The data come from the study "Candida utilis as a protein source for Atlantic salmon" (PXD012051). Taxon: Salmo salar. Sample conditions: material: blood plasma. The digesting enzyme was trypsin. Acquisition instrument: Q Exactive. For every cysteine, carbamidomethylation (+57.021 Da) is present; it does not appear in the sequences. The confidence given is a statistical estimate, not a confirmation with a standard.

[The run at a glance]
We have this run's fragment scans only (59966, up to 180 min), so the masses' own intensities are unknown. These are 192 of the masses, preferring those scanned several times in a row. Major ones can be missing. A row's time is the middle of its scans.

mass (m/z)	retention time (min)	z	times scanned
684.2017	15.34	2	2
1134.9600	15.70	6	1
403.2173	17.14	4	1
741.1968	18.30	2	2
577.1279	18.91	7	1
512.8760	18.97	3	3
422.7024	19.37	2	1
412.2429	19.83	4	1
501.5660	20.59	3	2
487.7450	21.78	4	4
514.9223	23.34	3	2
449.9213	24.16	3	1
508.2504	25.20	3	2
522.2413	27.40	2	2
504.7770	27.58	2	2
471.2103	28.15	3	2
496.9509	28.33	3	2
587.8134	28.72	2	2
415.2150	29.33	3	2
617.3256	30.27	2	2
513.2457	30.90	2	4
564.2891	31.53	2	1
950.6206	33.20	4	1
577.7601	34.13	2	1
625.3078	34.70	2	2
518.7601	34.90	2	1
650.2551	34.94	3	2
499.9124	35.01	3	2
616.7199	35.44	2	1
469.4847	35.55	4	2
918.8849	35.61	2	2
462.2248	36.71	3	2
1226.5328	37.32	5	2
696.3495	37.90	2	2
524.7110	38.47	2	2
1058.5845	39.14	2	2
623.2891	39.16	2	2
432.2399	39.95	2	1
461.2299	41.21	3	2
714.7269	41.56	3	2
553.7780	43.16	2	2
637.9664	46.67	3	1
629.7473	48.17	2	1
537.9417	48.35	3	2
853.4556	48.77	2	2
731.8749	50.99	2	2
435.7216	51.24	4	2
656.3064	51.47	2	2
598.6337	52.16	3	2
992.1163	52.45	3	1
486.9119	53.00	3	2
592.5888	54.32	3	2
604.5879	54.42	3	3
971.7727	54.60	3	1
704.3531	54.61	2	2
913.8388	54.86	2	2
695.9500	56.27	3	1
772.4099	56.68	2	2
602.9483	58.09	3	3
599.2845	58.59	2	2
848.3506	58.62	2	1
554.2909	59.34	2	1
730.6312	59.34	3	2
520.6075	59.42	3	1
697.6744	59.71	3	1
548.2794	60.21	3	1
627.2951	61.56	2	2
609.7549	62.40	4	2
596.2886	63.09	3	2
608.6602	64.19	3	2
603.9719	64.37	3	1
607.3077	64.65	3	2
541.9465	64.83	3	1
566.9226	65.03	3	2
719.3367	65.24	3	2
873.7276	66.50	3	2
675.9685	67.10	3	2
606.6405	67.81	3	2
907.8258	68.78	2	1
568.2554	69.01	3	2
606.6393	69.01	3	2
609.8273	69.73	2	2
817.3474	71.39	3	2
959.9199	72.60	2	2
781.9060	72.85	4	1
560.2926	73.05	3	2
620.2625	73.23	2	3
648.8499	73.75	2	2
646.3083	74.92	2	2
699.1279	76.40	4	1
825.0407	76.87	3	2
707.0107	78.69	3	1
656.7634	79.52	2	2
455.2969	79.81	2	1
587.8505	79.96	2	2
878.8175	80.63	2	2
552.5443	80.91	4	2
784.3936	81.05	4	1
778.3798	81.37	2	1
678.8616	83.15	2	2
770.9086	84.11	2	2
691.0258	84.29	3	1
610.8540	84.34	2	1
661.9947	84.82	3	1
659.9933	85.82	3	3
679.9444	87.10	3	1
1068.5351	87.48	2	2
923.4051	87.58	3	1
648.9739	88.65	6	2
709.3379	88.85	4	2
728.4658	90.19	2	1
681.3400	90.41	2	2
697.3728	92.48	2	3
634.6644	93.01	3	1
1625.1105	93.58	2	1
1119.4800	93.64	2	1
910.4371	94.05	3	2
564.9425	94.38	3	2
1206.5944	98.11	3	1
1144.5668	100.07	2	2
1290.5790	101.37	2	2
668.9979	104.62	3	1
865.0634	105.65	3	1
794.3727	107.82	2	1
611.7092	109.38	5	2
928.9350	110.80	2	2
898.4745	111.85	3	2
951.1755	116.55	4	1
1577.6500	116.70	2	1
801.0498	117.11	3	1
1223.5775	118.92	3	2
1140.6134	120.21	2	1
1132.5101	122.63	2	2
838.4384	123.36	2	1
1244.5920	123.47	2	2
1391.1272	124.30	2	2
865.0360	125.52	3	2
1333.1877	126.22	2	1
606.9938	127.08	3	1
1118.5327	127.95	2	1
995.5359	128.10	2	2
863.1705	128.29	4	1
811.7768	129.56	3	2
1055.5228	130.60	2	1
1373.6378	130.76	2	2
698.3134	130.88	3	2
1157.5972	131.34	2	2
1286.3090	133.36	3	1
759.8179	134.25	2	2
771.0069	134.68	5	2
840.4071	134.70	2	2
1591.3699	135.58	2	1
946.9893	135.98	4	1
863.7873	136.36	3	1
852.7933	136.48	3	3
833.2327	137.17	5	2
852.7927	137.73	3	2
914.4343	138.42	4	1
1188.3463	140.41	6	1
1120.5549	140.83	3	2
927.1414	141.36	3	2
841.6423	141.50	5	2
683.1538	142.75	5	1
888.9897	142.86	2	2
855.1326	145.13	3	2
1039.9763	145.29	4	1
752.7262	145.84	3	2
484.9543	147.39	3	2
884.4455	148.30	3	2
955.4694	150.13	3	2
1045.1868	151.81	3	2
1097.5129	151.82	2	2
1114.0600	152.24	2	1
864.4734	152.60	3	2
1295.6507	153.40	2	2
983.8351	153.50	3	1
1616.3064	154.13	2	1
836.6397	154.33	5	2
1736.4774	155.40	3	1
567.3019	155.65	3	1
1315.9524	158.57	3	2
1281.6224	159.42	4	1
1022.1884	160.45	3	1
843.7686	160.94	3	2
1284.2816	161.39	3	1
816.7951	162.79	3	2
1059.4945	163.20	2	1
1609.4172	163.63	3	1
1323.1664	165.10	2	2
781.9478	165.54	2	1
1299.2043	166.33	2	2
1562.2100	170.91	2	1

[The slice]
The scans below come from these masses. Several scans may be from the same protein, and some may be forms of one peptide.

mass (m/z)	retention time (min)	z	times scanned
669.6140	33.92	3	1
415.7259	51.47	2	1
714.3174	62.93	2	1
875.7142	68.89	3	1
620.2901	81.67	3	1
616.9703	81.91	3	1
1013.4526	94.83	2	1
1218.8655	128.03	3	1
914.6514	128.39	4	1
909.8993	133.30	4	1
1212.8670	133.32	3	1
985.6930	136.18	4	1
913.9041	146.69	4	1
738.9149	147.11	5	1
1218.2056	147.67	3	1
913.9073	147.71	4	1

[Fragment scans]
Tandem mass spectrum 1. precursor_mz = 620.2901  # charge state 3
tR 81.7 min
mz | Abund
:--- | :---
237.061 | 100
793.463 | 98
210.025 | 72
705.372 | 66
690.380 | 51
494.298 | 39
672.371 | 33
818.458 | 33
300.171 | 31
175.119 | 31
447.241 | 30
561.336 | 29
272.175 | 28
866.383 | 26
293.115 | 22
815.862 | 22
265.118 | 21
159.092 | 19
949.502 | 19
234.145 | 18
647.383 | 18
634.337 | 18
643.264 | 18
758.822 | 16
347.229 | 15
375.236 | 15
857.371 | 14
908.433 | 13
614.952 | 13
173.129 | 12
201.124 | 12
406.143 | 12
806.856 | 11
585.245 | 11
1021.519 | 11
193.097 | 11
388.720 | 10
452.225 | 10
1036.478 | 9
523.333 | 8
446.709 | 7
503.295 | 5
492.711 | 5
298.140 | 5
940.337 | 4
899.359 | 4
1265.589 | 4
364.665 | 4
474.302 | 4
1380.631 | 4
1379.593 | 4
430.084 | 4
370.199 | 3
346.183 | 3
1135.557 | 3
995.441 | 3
Identified fragments: {"y1 +R": 175.12, "y3 +LS": 375.24, "y4 +V": 474.30, "y5 +S": 561.34, "y6 +E": 690.38, "y9 +CAD": 1036.48, "y10 +V": 1135.56, "y13²⁺ +VD(ca)E": 758.82, "b5²⁺": 298.14, "b10²⁺": 585.25, "y6-H2O": 672.37, "y14-NH3²⁺": 806.86, "y15-NH3²⁺": 857.37}
Match: KTLVDEVCADESVLSR and a calcium ion in place of two protons (+37.947 Da), position not fixed by the fragments
Est. probability: 0.90
Source protein: Albumin 1 (alb1, P21848) (or a close relative)

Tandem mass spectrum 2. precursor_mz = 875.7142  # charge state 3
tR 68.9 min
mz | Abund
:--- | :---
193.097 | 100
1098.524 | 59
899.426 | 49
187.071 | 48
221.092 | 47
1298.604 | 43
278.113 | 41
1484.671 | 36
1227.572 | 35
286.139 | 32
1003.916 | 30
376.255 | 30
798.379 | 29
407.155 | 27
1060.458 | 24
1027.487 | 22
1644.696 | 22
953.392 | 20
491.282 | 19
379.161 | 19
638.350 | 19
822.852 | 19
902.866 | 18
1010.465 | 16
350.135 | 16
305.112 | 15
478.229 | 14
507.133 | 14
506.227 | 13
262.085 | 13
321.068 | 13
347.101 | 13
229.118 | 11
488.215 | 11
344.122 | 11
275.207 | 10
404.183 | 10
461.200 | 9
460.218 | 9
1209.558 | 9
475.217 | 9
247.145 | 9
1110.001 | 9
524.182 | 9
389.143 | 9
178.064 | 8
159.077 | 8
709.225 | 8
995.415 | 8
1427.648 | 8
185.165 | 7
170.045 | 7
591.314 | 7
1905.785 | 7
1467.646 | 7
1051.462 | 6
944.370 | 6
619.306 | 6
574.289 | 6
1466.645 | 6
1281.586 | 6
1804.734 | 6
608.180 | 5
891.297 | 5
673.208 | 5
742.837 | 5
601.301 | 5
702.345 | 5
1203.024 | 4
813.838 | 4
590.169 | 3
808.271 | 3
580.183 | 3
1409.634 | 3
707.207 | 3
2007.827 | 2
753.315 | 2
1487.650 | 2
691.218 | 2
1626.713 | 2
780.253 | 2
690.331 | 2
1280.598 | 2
Identified fragments: {"y2 +KK": 275.21, "y3 +T": 376.26, "y4 +D": 491.28, "y5 +F": 638.35, "y6 +C": 798.38, "y7 +T": 899.43, "y8 +Q": 1027.49, "y9 +A": 1098.52, "y10 +E": 1227.57, "y11 +A": 1298.60, "y12 +E": 1427.65, "y13 +G": 1484.67, "y13²⁺": 742.84, "y14 +C": 1644.70, "y14²⁺": 822.85, "y15 +C": 1804.73, "y15²⁺": 902.87, "y16 +T": 1905.79, "y16²⁺": 953.39, "y17²⁺ +T": 1003.92, "y18²⁺ +L": 1060.46, "y19²⁺ +V": 1110.00, "y21²⁺ +GE": 1203.02, "b2 +GY": 221.09, "b3 +G": 278.11, "b4 +E": 407.16, "b5 +V": 506.23, "b6 +L": 619.31, "y8-NH3": 1010.47, "y10-H2O": 1209.56, "y11-H2O": 1280.60, "y11-NH3": 1281.59, "y12-H2O": 1409.63, "y13-H2O": 1466.65, "y13-NH3": 1467.65, "y18-H2O²⁺": 1051.46, "b4-H2O": 389.14, "b5-H2O": 488.22, "b6-H2O": 601.30, "b7-H2O": 702.35, "a2": 193.10, "a4": 379.16, "a5": 478.23, "a6": 591.31, "internal GE-CO": 159.08, "internal GE": 187.07, "internal EV": 229.12, "internal TC": 262.09, "internal GEV": 286.14, "internal CC": 321.07, "internal CGE": 347.10, "internal YGE": 350.14, "internal CCGE": 507.13, "internal TCFD": 524.18}
Match: GYGEVLTTCCGEAEAQTCFDTKK
Est. probability: 0.99
Source protein: Albumin 1 (alb1, P21848) (or a close relative)

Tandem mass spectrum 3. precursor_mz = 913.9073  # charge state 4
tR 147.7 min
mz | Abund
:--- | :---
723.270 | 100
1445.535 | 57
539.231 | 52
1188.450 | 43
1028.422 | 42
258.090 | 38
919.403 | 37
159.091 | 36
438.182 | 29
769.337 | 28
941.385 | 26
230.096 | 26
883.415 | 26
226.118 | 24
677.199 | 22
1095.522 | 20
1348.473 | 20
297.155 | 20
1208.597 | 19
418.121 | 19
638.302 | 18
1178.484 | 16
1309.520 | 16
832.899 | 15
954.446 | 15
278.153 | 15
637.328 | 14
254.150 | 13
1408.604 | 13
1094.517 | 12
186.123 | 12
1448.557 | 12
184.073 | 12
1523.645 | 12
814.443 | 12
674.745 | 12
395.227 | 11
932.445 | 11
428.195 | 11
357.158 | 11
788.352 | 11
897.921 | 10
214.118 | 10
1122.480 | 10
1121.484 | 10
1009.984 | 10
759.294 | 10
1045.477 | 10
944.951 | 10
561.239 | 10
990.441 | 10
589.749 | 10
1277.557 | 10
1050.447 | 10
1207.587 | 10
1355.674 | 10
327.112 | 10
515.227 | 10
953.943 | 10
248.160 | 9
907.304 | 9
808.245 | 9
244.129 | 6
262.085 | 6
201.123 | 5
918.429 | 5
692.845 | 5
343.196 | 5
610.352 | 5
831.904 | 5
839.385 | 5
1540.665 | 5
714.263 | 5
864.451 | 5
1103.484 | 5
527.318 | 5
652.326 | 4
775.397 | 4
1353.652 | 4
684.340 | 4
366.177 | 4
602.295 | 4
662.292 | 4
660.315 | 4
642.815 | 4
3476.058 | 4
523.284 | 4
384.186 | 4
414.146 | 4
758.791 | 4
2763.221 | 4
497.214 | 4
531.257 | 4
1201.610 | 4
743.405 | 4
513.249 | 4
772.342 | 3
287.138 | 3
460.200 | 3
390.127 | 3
Identified fragments: {"y2 +MK": 278.15, "y3 +C": 438.18, "y4 +T": 539.23, "y5 +V": 638.30, "y6 +M": 769.34, "y8 +GD": 941.39, "y9 +S": 1028.42, "y10 +C": 1188.45, "y11 +C": 1348.47, "y11²⁺": 674.75, "y12 +P": 1445.54, "y12²⁺": 723.27, "y13²⁺ +A": 758.79, "b3 +MPQ": 357.16, "b4 +A": 428.20, "b5 +S": 515.23, "b6 +F": 662.29, "b8 +QE": 919.40, "b9 +M": 1050.45, "y12-H2O²⁺": 714.26, "b5-H2O": 497.21, "b7-H2O": 772.34, "b21-H2O²⁺": 1095.52, "internal TV": 201.12, "internal PQ": 226.12, "internal PC-CO": 230.10, "internal DK": 244.13, "internal PC": 258.09, "internal TC": 262.09, "internal PQA": 297.16, "internal VDK": 343.20, "internal PQAS": 384.19, "internal PCC": 418.12, "internal PQASF": 531.26, "internal PCCSGD": 677.20}
Match: MPQASFQEMGGM(ox)VDKIVATVAPCCSGDMVTCMK
Est. probability: 0.80
Other candidates: MPQASFQEM(ox)GGMVDKIVATVAPCCSGDMVTCMK 0.05
These differ only in where the modification sits.
Source protein: Albumin 1 (alb1, P21848)

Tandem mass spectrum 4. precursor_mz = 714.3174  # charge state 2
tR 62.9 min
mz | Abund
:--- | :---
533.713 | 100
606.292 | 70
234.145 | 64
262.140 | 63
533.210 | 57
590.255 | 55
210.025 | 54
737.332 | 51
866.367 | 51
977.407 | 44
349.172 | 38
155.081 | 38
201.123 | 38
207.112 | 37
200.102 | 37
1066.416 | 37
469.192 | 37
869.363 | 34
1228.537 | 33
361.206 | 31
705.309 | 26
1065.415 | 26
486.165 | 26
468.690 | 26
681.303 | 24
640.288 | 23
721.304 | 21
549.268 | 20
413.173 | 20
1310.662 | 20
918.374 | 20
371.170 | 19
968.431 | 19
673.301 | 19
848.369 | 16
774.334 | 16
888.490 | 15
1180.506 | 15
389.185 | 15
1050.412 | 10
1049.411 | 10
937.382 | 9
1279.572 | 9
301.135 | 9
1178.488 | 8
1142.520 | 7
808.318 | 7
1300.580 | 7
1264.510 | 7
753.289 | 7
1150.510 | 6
Identified fragments: {"y2 +DK": 262.14, "y3 +V": 361.21, "y5 +GM": 549.27, "y6 +G": 606.29, "y7 +M": 737.33, "y8 +E": 866.37, "y11 +SFQ": 1228.54, "b2 +QA": 200.10, "y8-H2O": 848.37, "y9-NH3": 977.41, "b6-H2O": 673.30, "b9-H2O": 918.37, "b10-H2O": 1049.41, "b10-NH3": 1050.41, "b12-NH3": 1264.51, "p-H2O²⁺": 705.31}
Match: QASFQEMGGMVDK
Est. probability: 0.99
Source protein: Albumin 1 (alb1, P21848)

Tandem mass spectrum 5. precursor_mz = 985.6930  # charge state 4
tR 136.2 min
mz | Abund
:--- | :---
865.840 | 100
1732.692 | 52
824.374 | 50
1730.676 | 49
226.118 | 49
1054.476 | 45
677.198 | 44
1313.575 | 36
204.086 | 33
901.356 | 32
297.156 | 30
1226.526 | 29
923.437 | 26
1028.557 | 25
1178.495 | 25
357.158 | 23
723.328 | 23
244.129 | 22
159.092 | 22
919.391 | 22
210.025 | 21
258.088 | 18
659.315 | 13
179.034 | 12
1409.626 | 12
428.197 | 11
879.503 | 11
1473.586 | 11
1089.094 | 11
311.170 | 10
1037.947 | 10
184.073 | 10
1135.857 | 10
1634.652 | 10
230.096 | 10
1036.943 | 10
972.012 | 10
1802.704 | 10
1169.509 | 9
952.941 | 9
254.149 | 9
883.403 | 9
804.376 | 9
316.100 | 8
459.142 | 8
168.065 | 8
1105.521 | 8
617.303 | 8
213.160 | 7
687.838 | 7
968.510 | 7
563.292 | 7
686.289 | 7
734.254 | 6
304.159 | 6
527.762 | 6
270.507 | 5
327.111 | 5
Identified fragments: {"y2 +ER": 304.16, "y4 +MK": 563.29, "y5 +C": 723.33, "y6 +T": 824.37, "y7 +V": 923.44, "y8 +M": 1054.48, "y9 +D": 1169.51, "y10 +G": 1226.53, "y11 +S": 1313.58, "y12 +C": 1473.59, "y14 +PC": 1730.68, "y14²⁺": 865.84, "y15²⁺ +A": 901.36, "y18²⁺ +ATV": 1036.94, "b3 +MPQ": 357.16, "b4 +A": 428.20, "b8": 919.39, "internal IV": 213.16, "internal PQ": 226.12, "internal PC-CO": 230.10, "internal DK": 244.13, "internal PC": 258.09, "internal PQA": 297.16, "internal PQASFQ": 659.32, "internal PCCSGD": 677.20}
Match: MPQASFQEMGGM(ox)VDKIVATVAPCCSGDMVTCMKER picked at isotope +2
Est. probability: 0.55
Other candidates: MPQASFQEM(ox)GGMVDKIVATVAPCCSGDMVTCMKER picked at isotope +2 0.35
These differ only in where the modification sits.
Source protein: Albumin 1 (alb1, P21848)

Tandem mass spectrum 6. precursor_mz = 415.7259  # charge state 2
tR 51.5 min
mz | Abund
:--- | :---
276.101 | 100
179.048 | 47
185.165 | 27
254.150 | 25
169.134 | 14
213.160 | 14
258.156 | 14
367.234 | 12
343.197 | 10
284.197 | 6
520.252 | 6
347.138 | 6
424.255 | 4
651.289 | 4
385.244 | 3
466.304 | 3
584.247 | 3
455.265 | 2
Identified fragments: {"y1 +C": 179.05, "y2 +P": 276.10, "y3 +A": 347.14, "b2 +IV": 213.16, "b3 +A": 284.20, "b4 +T": 385.24, "b4-H2O": 367.23, "b5-H2O": 466.30, "a2": 185.17, "internal ATVA": 343.20}
Match: IVATVAPC
Est. probability: 0.99
Source protein: Albumin 1 (alb1, P21848) (or a close relative)

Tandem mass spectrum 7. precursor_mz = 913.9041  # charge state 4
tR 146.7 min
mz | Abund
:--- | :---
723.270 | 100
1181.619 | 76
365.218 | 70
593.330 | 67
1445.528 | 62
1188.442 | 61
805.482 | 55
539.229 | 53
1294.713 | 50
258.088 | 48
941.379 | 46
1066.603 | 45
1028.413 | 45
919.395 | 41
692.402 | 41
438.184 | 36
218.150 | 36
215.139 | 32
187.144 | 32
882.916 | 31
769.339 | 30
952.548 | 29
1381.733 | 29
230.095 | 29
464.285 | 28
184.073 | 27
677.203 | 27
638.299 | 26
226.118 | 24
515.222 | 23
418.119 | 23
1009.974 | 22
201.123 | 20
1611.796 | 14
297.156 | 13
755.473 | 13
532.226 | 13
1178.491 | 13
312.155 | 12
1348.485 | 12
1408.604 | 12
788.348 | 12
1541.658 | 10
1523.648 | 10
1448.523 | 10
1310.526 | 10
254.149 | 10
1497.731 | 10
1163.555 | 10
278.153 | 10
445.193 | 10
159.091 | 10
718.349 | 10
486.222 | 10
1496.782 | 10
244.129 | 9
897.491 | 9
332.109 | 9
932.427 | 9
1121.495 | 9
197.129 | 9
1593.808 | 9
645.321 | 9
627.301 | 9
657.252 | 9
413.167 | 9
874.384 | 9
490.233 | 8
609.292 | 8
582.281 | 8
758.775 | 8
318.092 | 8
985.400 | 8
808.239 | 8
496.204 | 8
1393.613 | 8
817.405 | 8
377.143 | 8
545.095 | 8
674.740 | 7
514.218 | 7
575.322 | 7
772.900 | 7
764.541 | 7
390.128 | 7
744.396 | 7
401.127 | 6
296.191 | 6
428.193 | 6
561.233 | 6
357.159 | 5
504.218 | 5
Identified fragments: {"y2 +MK": 278.15, "y3 +C": 438.18, "y4 +T": 539.23, "y5 +V": 638.30, "y6 +M": 769.34, "y8 +GD": 941.38, "y9 +S": 1028.41, "y10 +C": 1188.44, "y11 +C": 1348.49, "y11²⁺": 674.74, "y12 +P": 1445.53, "y12²⁺": 723.27, "y13²⁺ +A": 758.78, "b3 +MPQ": 357.16, "b4 +A": 428.19, "b5 +S": 515.22, "b8 +FQE": 919.40, "internal PQA": 297.16, "internal PCC": 418.12, "internal M(ox)VDK": 490.23, "internal PCCSGD": 677.20}
Match: MPQASFQEMGGM(ox)VDKIVATVAPCCSGDMVTCMK
Est. probability: 0.60
Other candidates: MPQASFQEM(ox)GGMVDKIVATVAPCCSGDMVTCMK 0.30
These differ only in where the modification sits.
Source protein: Albumin 1 (alb1, P21848)

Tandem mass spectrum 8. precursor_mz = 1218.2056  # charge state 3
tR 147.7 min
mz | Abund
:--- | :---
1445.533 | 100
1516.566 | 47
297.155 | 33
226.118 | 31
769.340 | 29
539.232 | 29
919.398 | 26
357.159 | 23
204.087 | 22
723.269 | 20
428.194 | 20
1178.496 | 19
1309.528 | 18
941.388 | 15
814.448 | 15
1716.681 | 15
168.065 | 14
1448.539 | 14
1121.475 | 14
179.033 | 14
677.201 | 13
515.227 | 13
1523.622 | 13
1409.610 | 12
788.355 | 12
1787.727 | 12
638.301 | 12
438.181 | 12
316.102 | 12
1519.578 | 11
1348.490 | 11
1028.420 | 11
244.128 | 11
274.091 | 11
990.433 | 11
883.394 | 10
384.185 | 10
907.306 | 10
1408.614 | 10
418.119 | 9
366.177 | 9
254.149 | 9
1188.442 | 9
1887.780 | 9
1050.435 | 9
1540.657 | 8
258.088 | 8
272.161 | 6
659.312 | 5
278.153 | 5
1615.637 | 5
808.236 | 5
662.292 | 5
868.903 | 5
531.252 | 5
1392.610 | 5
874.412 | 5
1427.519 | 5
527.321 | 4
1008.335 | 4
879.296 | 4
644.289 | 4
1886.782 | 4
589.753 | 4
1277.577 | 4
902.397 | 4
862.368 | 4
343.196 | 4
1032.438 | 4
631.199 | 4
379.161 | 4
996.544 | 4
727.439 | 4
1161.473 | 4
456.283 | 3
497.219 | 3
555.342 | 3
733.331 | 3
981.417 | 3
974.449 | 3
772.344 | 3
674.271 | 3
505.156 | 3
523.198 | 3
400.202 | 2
Identified fragments: {"y2 +MK": 278.15, "y3 +C": 438.18, "y4 +T": 539.23, "y5 +V": 638.30, "y6 +M": 769.34, "y8 +GD": 941.39, "y9 +S": 1028.42, "y10 +C": 1188.44, "y11 +C": 1348.49, "y12 +P": 1445.53, "y12²⁺": 723.27, "y13 +A": 1516.57, "y14 +V": 1615.64, "y15 +T": 1716.68, "y16 +A": 1787.73, "y17 +V": 1886.78, "b3 +MPQ": 357.16, "b4 +A": 428.19, "b5 +S": 515.23, "b6 +F": 662.29, "b8 +QE": 919.40, "b9 +M": 1050.44, "y12-H2O": 1427.52, "b5-H2O": 497.22, "b6-H2O": 644.29, "b7-H2O": 772.34, "b9-H2O": 1032.44, "a4": 400.20, "internal PQ": 226.12, "internal DK": 244.13, "internal VAT-H2O": 254.15, "internal VAT": 272.16, "internal PQA": 297.16, "internal VDK": 343.20, "internal PQAS": 384.19, "internal PCC": 418.12, "internal VDKI": 456.28, "internal PCCS": 505.16, "internal PQASF": 531.25, "internal PQASFQ": 659.31, "internal PCCSGD": 677.20, "y17 iso1": 1887.78}
Match: MPQASFQEMGGM(ox)VDKIVATVAPCCSGDMVTCMK
Est. probability: 0.85
Other candidates: none of these 0.15
Source protein: Albumin 1 (alb1, P21848)

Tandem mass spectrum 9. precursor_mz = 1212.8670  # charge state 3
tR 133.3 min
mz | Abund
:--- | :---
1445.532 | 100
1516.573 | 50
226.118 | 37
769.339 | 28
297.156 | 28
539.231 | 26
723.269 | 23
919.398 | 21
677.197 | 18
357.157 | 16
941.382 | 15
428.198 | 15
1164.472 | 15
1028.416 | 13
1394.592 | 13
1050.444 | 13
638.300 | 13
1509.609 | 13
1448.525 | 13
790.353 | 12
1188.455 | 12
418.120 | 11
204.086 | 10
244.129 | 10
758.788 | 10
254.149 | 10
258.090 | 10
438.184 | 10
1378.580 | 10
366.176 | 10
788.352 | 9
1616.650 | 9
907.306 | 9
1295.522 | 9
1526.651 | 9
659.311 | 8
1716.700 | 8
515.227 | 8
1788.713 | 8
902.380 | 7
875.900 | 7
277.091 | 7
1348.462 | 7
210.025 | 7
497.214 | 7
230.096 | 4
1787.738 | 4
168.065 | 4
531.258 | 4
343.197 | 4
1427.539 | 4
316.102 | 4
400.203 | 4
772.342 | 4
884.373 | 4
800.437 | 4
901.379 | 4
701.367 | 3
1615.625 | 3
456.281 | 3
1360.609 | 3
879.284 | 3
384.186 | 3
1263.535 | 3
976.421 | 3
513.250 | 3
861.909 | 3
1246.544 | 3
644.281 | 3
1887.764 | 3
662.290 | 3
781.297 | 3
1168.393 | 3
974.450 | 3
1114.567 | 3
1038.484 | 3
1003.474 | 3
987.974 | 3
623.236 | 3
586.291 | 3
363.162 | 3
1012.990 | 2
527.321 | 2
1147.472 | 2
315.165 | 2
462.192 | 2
Relative to scan 8, this peptide measures about 16.02 Da lighter. Shared peaks include scan 8's y10, y11, y12, y12²⁺, y13, y14, y15 and y16.
Identified fragments: {"y3 +CMK": 438.18, "y4 +T": 539.23, "y5 +V": 638.30, "y6 +M": 769.34, "y7 +D": 884.37, "y8 +G": 941.38, "y9 +S": 1028.42, "y10 +C": 1188.46, "y11 +C": 1348.46, "y12 +P": 1445.53, "y12²⁺": 723.27, "y13 +A": 1516.57, "y13²⁺": 758.79, "y14 +V": 1615.63, "y15 +T": 1716.70, "y16 +A": 1787.74, "b3 +MPQ": 357.16, "b4 +A": 428.20, "b5 +S": 515.23, "b6 +F": 662.29, "b7 +Q": 790.35, "b8 +E": 919.40, "b9 +M": 1050.44, "b11 +GG": 1164.47, "b12 +M": 1295.52, "b13 +V": 1394.59, "b14 +D": 1509.61, "b16²⁺ +KI": 875.90, "y8-H2O²⁺": 462.19, "y12-H2O": 1427.54, "b5-H2O": 497.21, "b6-H2O": 644.28, "b7-H2O": 772.34, "b8-H2O": 901.38, "b8-NH3": 902.38, "b11-NH3": 1147.47, "a4": 400.20, "internal PQ": 226.12, "internal PC-CO": 230.10, "internal DK": 244.13, "internal PC": 258.09, "internal PQA": 297.16, "internal VDK": 343.20, "internal PQAS": 384.19, "internal PCC": 418.12, "internal VDKI": 456.28, "internal PQASF": 531.26, "internal PQASFQ": 659.31, "internal PCCSGD": 677.20}
Match: MPQASFQEMGGMVDKIVATVAPCCSGDMVTCMK
Est. probability: 0.98
Source protein: Albumin 1 (alb1, P21848)

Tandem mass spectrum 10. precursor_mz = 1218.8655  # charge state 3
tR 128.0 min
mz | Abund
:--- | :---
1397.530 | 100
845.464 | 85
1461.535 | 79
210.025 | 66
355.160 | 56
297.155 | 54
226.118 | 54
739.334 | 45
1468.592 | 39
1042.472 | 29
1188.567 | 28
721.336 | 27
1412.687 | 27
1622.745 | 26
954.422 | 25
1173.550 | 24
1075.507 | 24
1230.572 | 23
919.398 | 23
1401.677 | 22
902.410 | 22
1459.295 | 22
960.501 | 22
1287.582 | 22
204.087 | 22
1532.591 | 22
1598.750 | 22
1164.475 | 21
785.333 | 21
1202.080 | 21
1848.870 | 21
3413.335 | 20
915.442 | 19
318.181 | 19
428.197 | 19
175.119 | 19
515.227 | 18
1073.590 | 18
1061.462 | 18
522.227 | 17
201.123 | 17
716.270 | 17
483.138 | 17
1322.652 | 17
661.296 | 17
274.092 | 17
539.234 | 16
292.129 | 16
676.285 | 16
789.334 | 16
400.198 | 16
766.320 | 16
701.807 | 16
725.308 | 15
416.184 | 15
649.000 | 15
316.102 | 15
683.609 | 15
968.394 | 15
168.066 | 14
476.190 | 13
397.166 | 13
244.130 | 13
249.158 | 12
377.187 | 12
Identified fragments: {"y4": 539.23, "y6 +M(ox)V": 785.33, "y12": 1461.54, "y13 +A": 1532.59, "b4": 428.20, "b5 +S": 515.23, "b8 +FQE": 919.40, "b11 +MGG": 1164.48, "y6-CH4SO": 721.34, "y12-CH4SO": 1397.53}
Match: MPQASFQEMGGMVDKIVATVAPCCSGDM(ox)VTCMK picked at isotope +2
Est. probability: 0.85
Other candidates: none of these 0.15
Source protein: Albumin 1 (alb1, P21848)

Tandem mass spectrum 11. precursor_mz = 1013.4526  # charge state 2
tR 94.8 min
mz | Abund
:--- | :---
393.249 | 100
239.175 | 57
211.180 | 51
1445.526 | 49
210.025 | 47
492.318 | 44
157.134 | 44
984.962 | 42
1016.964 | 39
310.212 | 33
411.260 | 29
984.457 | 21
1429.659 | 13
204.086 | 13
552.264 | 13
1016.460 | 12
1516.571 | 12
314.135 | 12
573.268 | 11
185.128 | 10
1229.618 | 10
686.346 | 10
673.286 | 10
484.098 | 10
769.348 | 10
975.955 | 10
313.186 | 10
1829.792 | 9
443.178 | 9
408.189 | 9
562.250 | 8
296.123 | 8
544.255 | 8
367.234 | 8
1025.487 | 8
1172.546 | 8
Identified fragments: {"y12": 1445.53, "y13 +A": 1516.57, "b2 +(+26)-IV": 239.18, "b3 +A": 310.21, "b4 +T": 411.26, "b4-H2O": 393.25, "b5-H2O": 492.32, "a2": 211.18}
Match: (+26)-IVATVAPCCSGDMVTCMK
Est. probability: 0.35
Other candidates: none of these 0.65
Source protein: Albumin 1 (alb1, P21848) (or a close relative), if the peptide is right

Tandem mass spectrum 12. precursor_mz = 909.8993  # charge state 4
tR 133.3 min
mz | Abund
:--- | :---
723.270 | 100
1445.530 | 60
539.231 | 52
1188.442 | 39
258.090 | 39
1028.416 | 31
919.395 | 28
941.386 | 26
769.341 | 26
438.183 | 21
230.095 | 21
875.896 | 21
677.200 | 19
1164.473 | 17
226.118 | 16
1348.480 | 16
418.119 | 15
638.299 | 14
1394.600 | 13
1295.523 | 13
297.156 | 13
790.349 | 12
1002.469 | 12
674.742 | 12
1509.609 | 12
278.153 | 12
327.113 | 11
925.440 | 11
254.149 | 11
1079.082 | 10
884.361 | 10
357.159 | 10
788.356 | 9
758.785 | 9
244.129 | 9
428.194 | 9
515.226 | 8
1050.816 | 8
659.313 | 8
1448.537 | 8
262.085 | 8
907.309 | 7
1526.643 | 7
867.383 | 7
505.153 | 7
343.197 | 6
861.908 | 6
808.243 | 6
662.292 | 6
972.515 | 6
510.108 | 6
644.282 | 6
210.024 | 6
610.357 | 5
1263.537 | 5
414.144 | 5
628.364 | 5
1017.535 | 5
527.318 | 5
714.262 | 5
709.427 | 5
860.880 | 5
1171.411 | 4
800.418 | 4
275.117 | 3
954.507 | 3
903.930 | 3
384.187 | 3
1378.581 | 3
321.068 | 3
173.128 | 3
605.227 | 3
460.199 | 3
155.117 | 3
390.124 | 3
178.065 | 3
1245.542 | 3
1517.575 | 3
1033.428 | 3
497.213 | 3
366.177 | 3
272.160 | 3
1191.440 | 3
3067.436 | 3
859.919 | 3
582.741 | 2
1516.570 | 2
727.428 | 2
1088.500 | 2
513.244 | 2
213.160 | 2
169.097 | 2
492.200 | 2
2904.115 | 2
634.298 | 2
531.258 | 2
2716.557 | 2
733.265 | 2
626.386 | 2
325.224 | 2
The same neutral mass as scan 9, at another charge and at about the same time. Shared peaks include scan 9's y8, y9, y10, y11, y12, y12²⁺, y13 and y13²⁺.
Identified fragments: {"y2 +MK": 278.15, "y3 +C": 438.18, "y4 +T": 539.23, "y5 +V": 638.30, "y6 +M": 769.34, "y7 +D": 884.36, "y8 +G": 941.39, "y9 +S": 1028.42, "y10 +C": 1188.44, "y11 +C": 1348.48, "y11²⁺": 674.74, "y12 +P": 1445.53, "y12²⁺": 723.27, "y13 +A": 1516.57, "y13²⁺": 758.79, "b3 +MPQ": 357.16, "b4 +A": 428.19, "b5 +S": 515.23, "b6 +F": 662.29, "b7 +Q": 790.35, "b8 +E": 919.40, "b11 +MGG": 1164.47, "b12 +M": 1295.52, "b13 +V": 1394.60, "b14 +D": 1509.61, "b16²⁺ +KI": 875.90, "b17²⁺ +V": 925.44, "y10-NH3": 1171.41, "y12-H2O²⁺": 714.26, "b5-H2O": 497.21, "b6-H2O": 644.28, "b16-NH3²⁺": 867.38, "b19-H2O²⁺": 1002.47, "a6": 634.30, "internal AP": 169.10, "internal IV": 213.16, "internal PQ": 226.12, "internal PC-CO": 230.10, "internal DK": 244.13, "internal VAT-H2O": 254.15, "internal PC": 258.09, "internal TC": 262.09, "internal VAT": 272.16, "internal PQA": 297.16, "internal CC": 321.07, "internal VDK": 343.20, "internal PQAS": 384.19, "internal PCC": 418.12, "internal PCCS": 505.15, "internal PQASF": 531.26, "internal PQASFQ": 659.31, "internal PCCSGD": 677.20, "y13 iso1": 1517.58}
Match: MPQASFQEMGGMVDKIVATVAPCCSGDMVTCMK
Est. probability: 0.98
Source protein: Albumin 1 (alb1, P21848)

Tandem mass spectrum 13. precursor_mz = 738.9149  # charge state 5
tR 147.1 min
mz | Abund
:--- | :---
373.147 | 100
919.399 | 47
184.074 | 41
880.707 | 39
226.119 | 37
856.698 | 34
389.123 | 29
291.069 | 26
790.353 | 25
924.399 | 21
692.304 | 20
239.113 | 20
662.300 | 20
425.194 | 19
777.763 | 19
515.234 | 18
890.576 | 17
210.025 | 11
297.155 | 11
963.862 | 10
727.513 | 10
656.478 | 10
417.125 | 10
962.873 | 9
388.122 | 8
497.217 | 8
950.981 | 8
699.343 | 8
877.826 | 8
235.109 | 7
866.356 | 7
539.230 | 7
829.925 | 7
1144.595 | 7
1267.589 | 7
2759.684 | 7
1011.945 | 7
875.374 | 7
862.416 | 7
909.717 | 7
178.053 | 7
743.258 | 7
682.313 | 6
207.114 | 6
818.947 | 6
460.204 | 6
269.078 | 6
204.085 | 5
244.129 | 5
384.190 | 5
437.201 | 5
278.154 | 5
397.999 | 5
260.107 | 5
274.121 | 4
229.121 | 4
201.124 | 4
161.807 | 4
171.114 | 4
Identified fragments: {"y2 +MK": 278.15, "y4 +TC": 539.23, "y13²⁺": 777.76, "y15²⁺ +TV": 877.83, "y17²⁺ +VA": 962.87, "b5": 515.23, "b6 +F": 662.30, "b7 +Q": 790.35, "b8 +E": 919.40, "b5-H2O": 497.22, "b16-NH3²⁺": 875.37, "internal PQA": 297.16, "internal PQAS": 384.19}
Match: MPQASFQEMGGM(ox)VDKIVATVAPCCSGDMVTCMK + a potassium ion in place of a proton (+37.956 Da) (site open)
Est. probability: 0.30
Other candidates: MPQASFQEM(ox)GGMVDKIVATVAPCCSGDMVTCMK with a potassium ion in place of a proton (+37.956 Da); the site is not settled 0.05; none of these 0.65
These differ only in where the modification sits.
Source protein: Albumin 1 (alb1, P21848), if the peptide is right

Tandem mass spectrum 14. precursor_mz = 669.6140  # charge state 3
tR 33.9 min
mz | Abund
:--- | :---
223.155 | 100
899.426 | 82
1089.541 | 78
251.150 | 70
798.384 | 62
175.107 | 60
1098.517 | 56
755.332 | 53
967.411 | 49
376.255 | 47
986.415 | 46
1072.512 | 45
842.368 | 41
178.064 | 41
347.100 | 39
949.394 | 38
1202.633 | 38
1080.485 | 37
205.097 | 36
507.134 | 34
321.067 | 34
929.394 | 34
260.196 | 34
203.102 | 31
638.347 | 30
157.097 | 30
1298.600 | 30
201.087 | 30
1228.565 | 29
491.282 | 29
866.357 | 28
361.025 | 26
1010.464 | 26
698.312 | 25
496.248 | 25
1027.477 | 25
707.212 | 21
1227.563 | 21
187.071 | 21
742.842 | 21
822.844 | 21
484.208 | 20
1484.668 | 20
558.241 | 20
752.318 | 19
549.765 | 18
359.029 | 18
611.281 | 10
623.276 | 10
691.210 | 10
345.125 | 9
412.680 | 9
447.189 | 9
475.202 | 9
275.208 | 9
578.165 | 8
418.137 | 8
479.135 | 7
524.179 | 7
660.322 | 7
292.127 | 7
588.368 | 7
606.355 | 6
Relative to scan 2, this peptide measures about 618.30 Da lighter. Shared peaks include scan 2's y7, y8, y9, y10, y11, y13, y13²⁺ and y14²⁺.
Identified fragments: {"y2 +KK": 275.21, "y3 +T": 376.26, "y4 +D": 491.28, "y5 +F": 638.35, "y6 +C": 798.38, "y7 +T": 899.43, "y8 +Q": 1027.48, "y9 +A": 1098.52, "y9²⁺": 549.77, "y10 +E": 1227.56, "y11 +A": 1298.60, "y13 +GE": 1484.67, "y13²⁺": 742.84, "y14²⁺ +C": 822.84, "b2 +TT": 203.10, "y8-NH3": 1010.46, "b3-H2O": 345.13, "b6-H2O": 691.21, "a2": 175.11, "internal CGE": 347.10, "internal CGEA": 418.14, "internal TCCG": 479.14, "internal CCGE": 507.13, "internal TCFD": 524.18, "y10 iso1": 1228.57}
Match: TTCCGEAEAQTCFDTKK
Est. probability: 0.99
Source protein: Albumin 1 (alb1, P21848) (or a close relative)

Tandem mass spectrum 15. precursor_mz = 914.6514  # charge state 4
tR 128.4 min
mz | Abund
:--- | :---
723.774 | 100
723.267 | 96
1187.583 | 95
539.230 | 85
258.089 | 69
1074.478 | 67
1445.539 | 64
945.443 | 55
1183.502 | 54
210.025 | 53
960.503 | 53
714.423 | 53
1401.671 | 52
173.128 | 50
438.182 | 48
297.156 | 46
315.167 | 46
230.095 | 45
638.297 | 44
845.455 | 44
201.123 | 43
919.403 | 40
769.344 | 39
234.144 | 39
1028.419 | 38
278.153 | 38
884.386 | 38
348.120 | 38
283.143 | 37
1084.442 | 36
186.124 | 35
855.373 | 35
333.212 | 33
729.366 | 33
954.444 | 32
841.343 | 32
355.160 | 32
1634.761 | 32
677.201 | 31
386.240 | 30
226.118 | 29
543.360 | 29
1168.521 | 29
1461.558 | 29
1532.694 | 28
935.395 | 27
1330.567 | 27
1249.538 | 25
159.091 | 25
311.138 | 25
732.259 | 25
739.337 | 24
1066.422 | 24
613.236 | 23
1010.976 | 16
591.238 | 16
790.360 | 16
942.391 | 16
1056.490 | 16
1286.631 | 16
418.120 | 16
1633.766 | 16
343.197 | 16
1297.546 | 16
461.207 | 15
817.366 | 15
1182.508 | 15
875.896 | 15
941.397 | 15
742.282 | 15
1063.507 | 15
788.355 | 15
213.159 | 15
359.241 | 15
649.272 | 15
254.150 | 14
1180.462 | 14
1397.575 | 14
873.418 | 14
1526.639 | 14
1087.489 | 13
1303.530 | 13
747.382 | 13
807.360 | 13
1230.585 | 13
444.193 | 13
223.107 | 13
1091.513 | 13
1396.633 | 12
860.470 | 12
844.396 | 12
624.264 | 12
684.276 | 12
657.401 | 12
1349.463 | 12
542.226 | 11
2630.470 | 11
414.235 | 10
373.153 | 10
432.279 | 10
Identified fragments: {"y2 +MK": 278.15, "y3 +C": 438.18, "y4 +T": 539.23, "y5 +V": 638.30, "y6 +M": 769.34, "y8 +GD": 941.40, "y9 +S": 1028.42, "y12 +PCC": 1445.54, "y12²⁺": 723.27, "b3 +M(ox)PQ": 373.15, "b4 +A": 444.19, "b8": 935.40, "b9 +M": 1066.42, "b11 +GG": 1180.46, "y5-NH3²⁺": 311.14, "b7-H2O": 788.36, "b19-NH3²⁺": 1010.98, "internal PQA": 297.16, "internal VDK": 343.20, "internal PCC": 418.12, "internal PCCSGD": 677.20, "y12²⁺ iso1": 723.77}
Match: M(ox)PQASFQEMGGMVDKIVATVAPCCSGDMVTCMK picked at isotope +3
Est. probability: 0.85
Other candidates: none of these 0.15
Source protein: Albumin 1 (alb1, P21848)

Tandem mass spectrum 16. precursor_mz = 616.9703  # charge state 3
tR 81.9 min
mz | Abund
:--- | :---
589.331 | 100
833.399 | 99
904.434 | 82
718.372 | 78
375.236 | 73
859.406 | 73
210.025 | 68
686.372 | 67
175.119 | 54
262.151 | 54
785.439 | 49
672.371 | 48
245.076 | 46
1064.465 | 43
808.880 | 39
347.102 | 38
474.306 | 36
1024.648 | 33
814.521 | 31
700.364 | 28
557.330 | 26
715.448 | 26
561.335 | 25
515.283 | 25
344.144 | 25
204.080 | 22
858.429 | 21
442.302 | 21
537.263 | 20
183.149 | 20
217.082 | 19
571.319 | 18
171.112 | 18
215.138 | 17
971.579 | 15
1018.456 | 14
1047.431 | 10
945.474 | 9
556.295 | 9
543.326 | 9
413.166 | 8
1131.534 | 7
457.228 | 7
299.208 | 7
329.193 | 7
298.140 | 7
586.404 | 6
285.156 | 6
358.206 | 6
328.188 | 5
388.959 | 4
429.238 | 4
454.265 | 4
Relative to scan 1, the neutral mass is about 9.96 Da lighter. The peaks in common include scan 1's y1, y3 and y4.
Identified fragments: {"y1 +R": 175.12, "y2 +S": 262.15, "y3 +L": 375.24, "y4 +V": 474.31, "y5 +S(fo)": 589.33, "y6 +E": 718.37, "y7 +D": 833.40, "y8 +A": 904.43, "y9 +C": 1064.47, "b4": 442.30, "b5 +D": 557.33, "b6 +E": 686.37, "b7 +V": 785.44, "b8 +C": 945.47, "b10 +AD": 1131.53, "y3-NH3": 358.21, "y5-H2O": 571.32, "y6-H2O": 700.36, "y9-NH3": 1047.43, "internal TL": 215.14, "internal DE-CO": 217.08, "internal DE": 245.08, "internal LVD": 328.19, "internal VDE": 344.14, "internal CAD": 347.10, "internal TLVD": 429.24, "internal LVDE": 457.23}
Match: KTLVDEVCADES(fo)VLSR
Est. probability: 0.90
Source protein: Albumin 1 (alb1, P21848) (or a close relative)

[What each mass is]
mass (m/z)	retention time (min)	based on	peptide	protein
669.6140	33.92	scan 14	TTCCGEAEAQTCFDTKK	alb1 (or a close relative)
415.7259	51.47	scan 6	IVATVAPC	alb1 (or a close relative)
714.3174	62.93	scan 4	QASFQEMGGMVDK	alb1
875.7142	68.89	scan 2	GYGEVLTTCCGEAEAQTCFDTKK	alb1 (or a close relative)
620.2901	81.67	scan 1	KTLVDEVCADESVLSR with a calcium ion in place of two protons (+37.947 Da); the site is not settled	alb1 (or a close relative)
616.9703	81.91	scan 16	KTLVDEVCADES(fo)VLSR	alb1 (or a close relative)
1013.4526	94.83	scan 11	(+26)-IVATVAPCCSGDMVTCMK (only a guess)	alb1 (or a close relative), if the peptide is right
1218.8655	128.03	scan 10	MPQASFQEMGGMVDKIVATVAPCCSGDM(ox)VTCMK picked at isotope +2	alb1
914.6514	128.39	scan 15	M(ox)PQASFQEMGGMVDKIVATVAPCCSGDMVTCMK picked at isotope +3	alb1
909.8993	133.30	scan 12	MPQASFQEMGGMVDKIVATVAPCCSGDMVTCMK	alb1
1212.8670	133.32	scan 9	MPQASFQEMGGMVDKIVATVAPCCSGDMVTCMK	alb1
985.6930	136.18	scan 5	MPQASFQEMGGM(ox)VDKIVATVAPCCSGDMVTCMKER picked at isotope +2 (site uncertain)	alb1
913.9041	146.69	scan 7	MPQASFQEMGGM(ox)VDKIVATVAPCCSGDMVTCMK (site uncertain)	alb1
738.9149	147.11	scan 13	MPQASFQEMGGM(ox)VDKIVATVAPCCSGDMVTCMK plus a potassium ion in place of a proton (+37.956 Da), site not determined (only a guess)	alb1, if the peptide is right
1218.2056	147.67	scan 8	MPQASFQEMGGM(ox)VDKIVATVAPCCSGDMVTCMK	alb1
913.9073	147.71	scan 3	MPQASFQEMGGM(ox)VDKIVATVAPCCSGDMVTCMK (site uncertain)	alb1

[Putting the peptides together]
- Scans 1, 2, 3, 4, 5, 6, 7, 8, 9, 10, 12, 14, 15 and 16: 7 peptides of Albumin 1 (alb1, P21848). These scans cover residues 178-200 and 241-291 of its 608 residues. 4 of the peptides could also come from a close relative. Scans 11 and 13 may belong here too.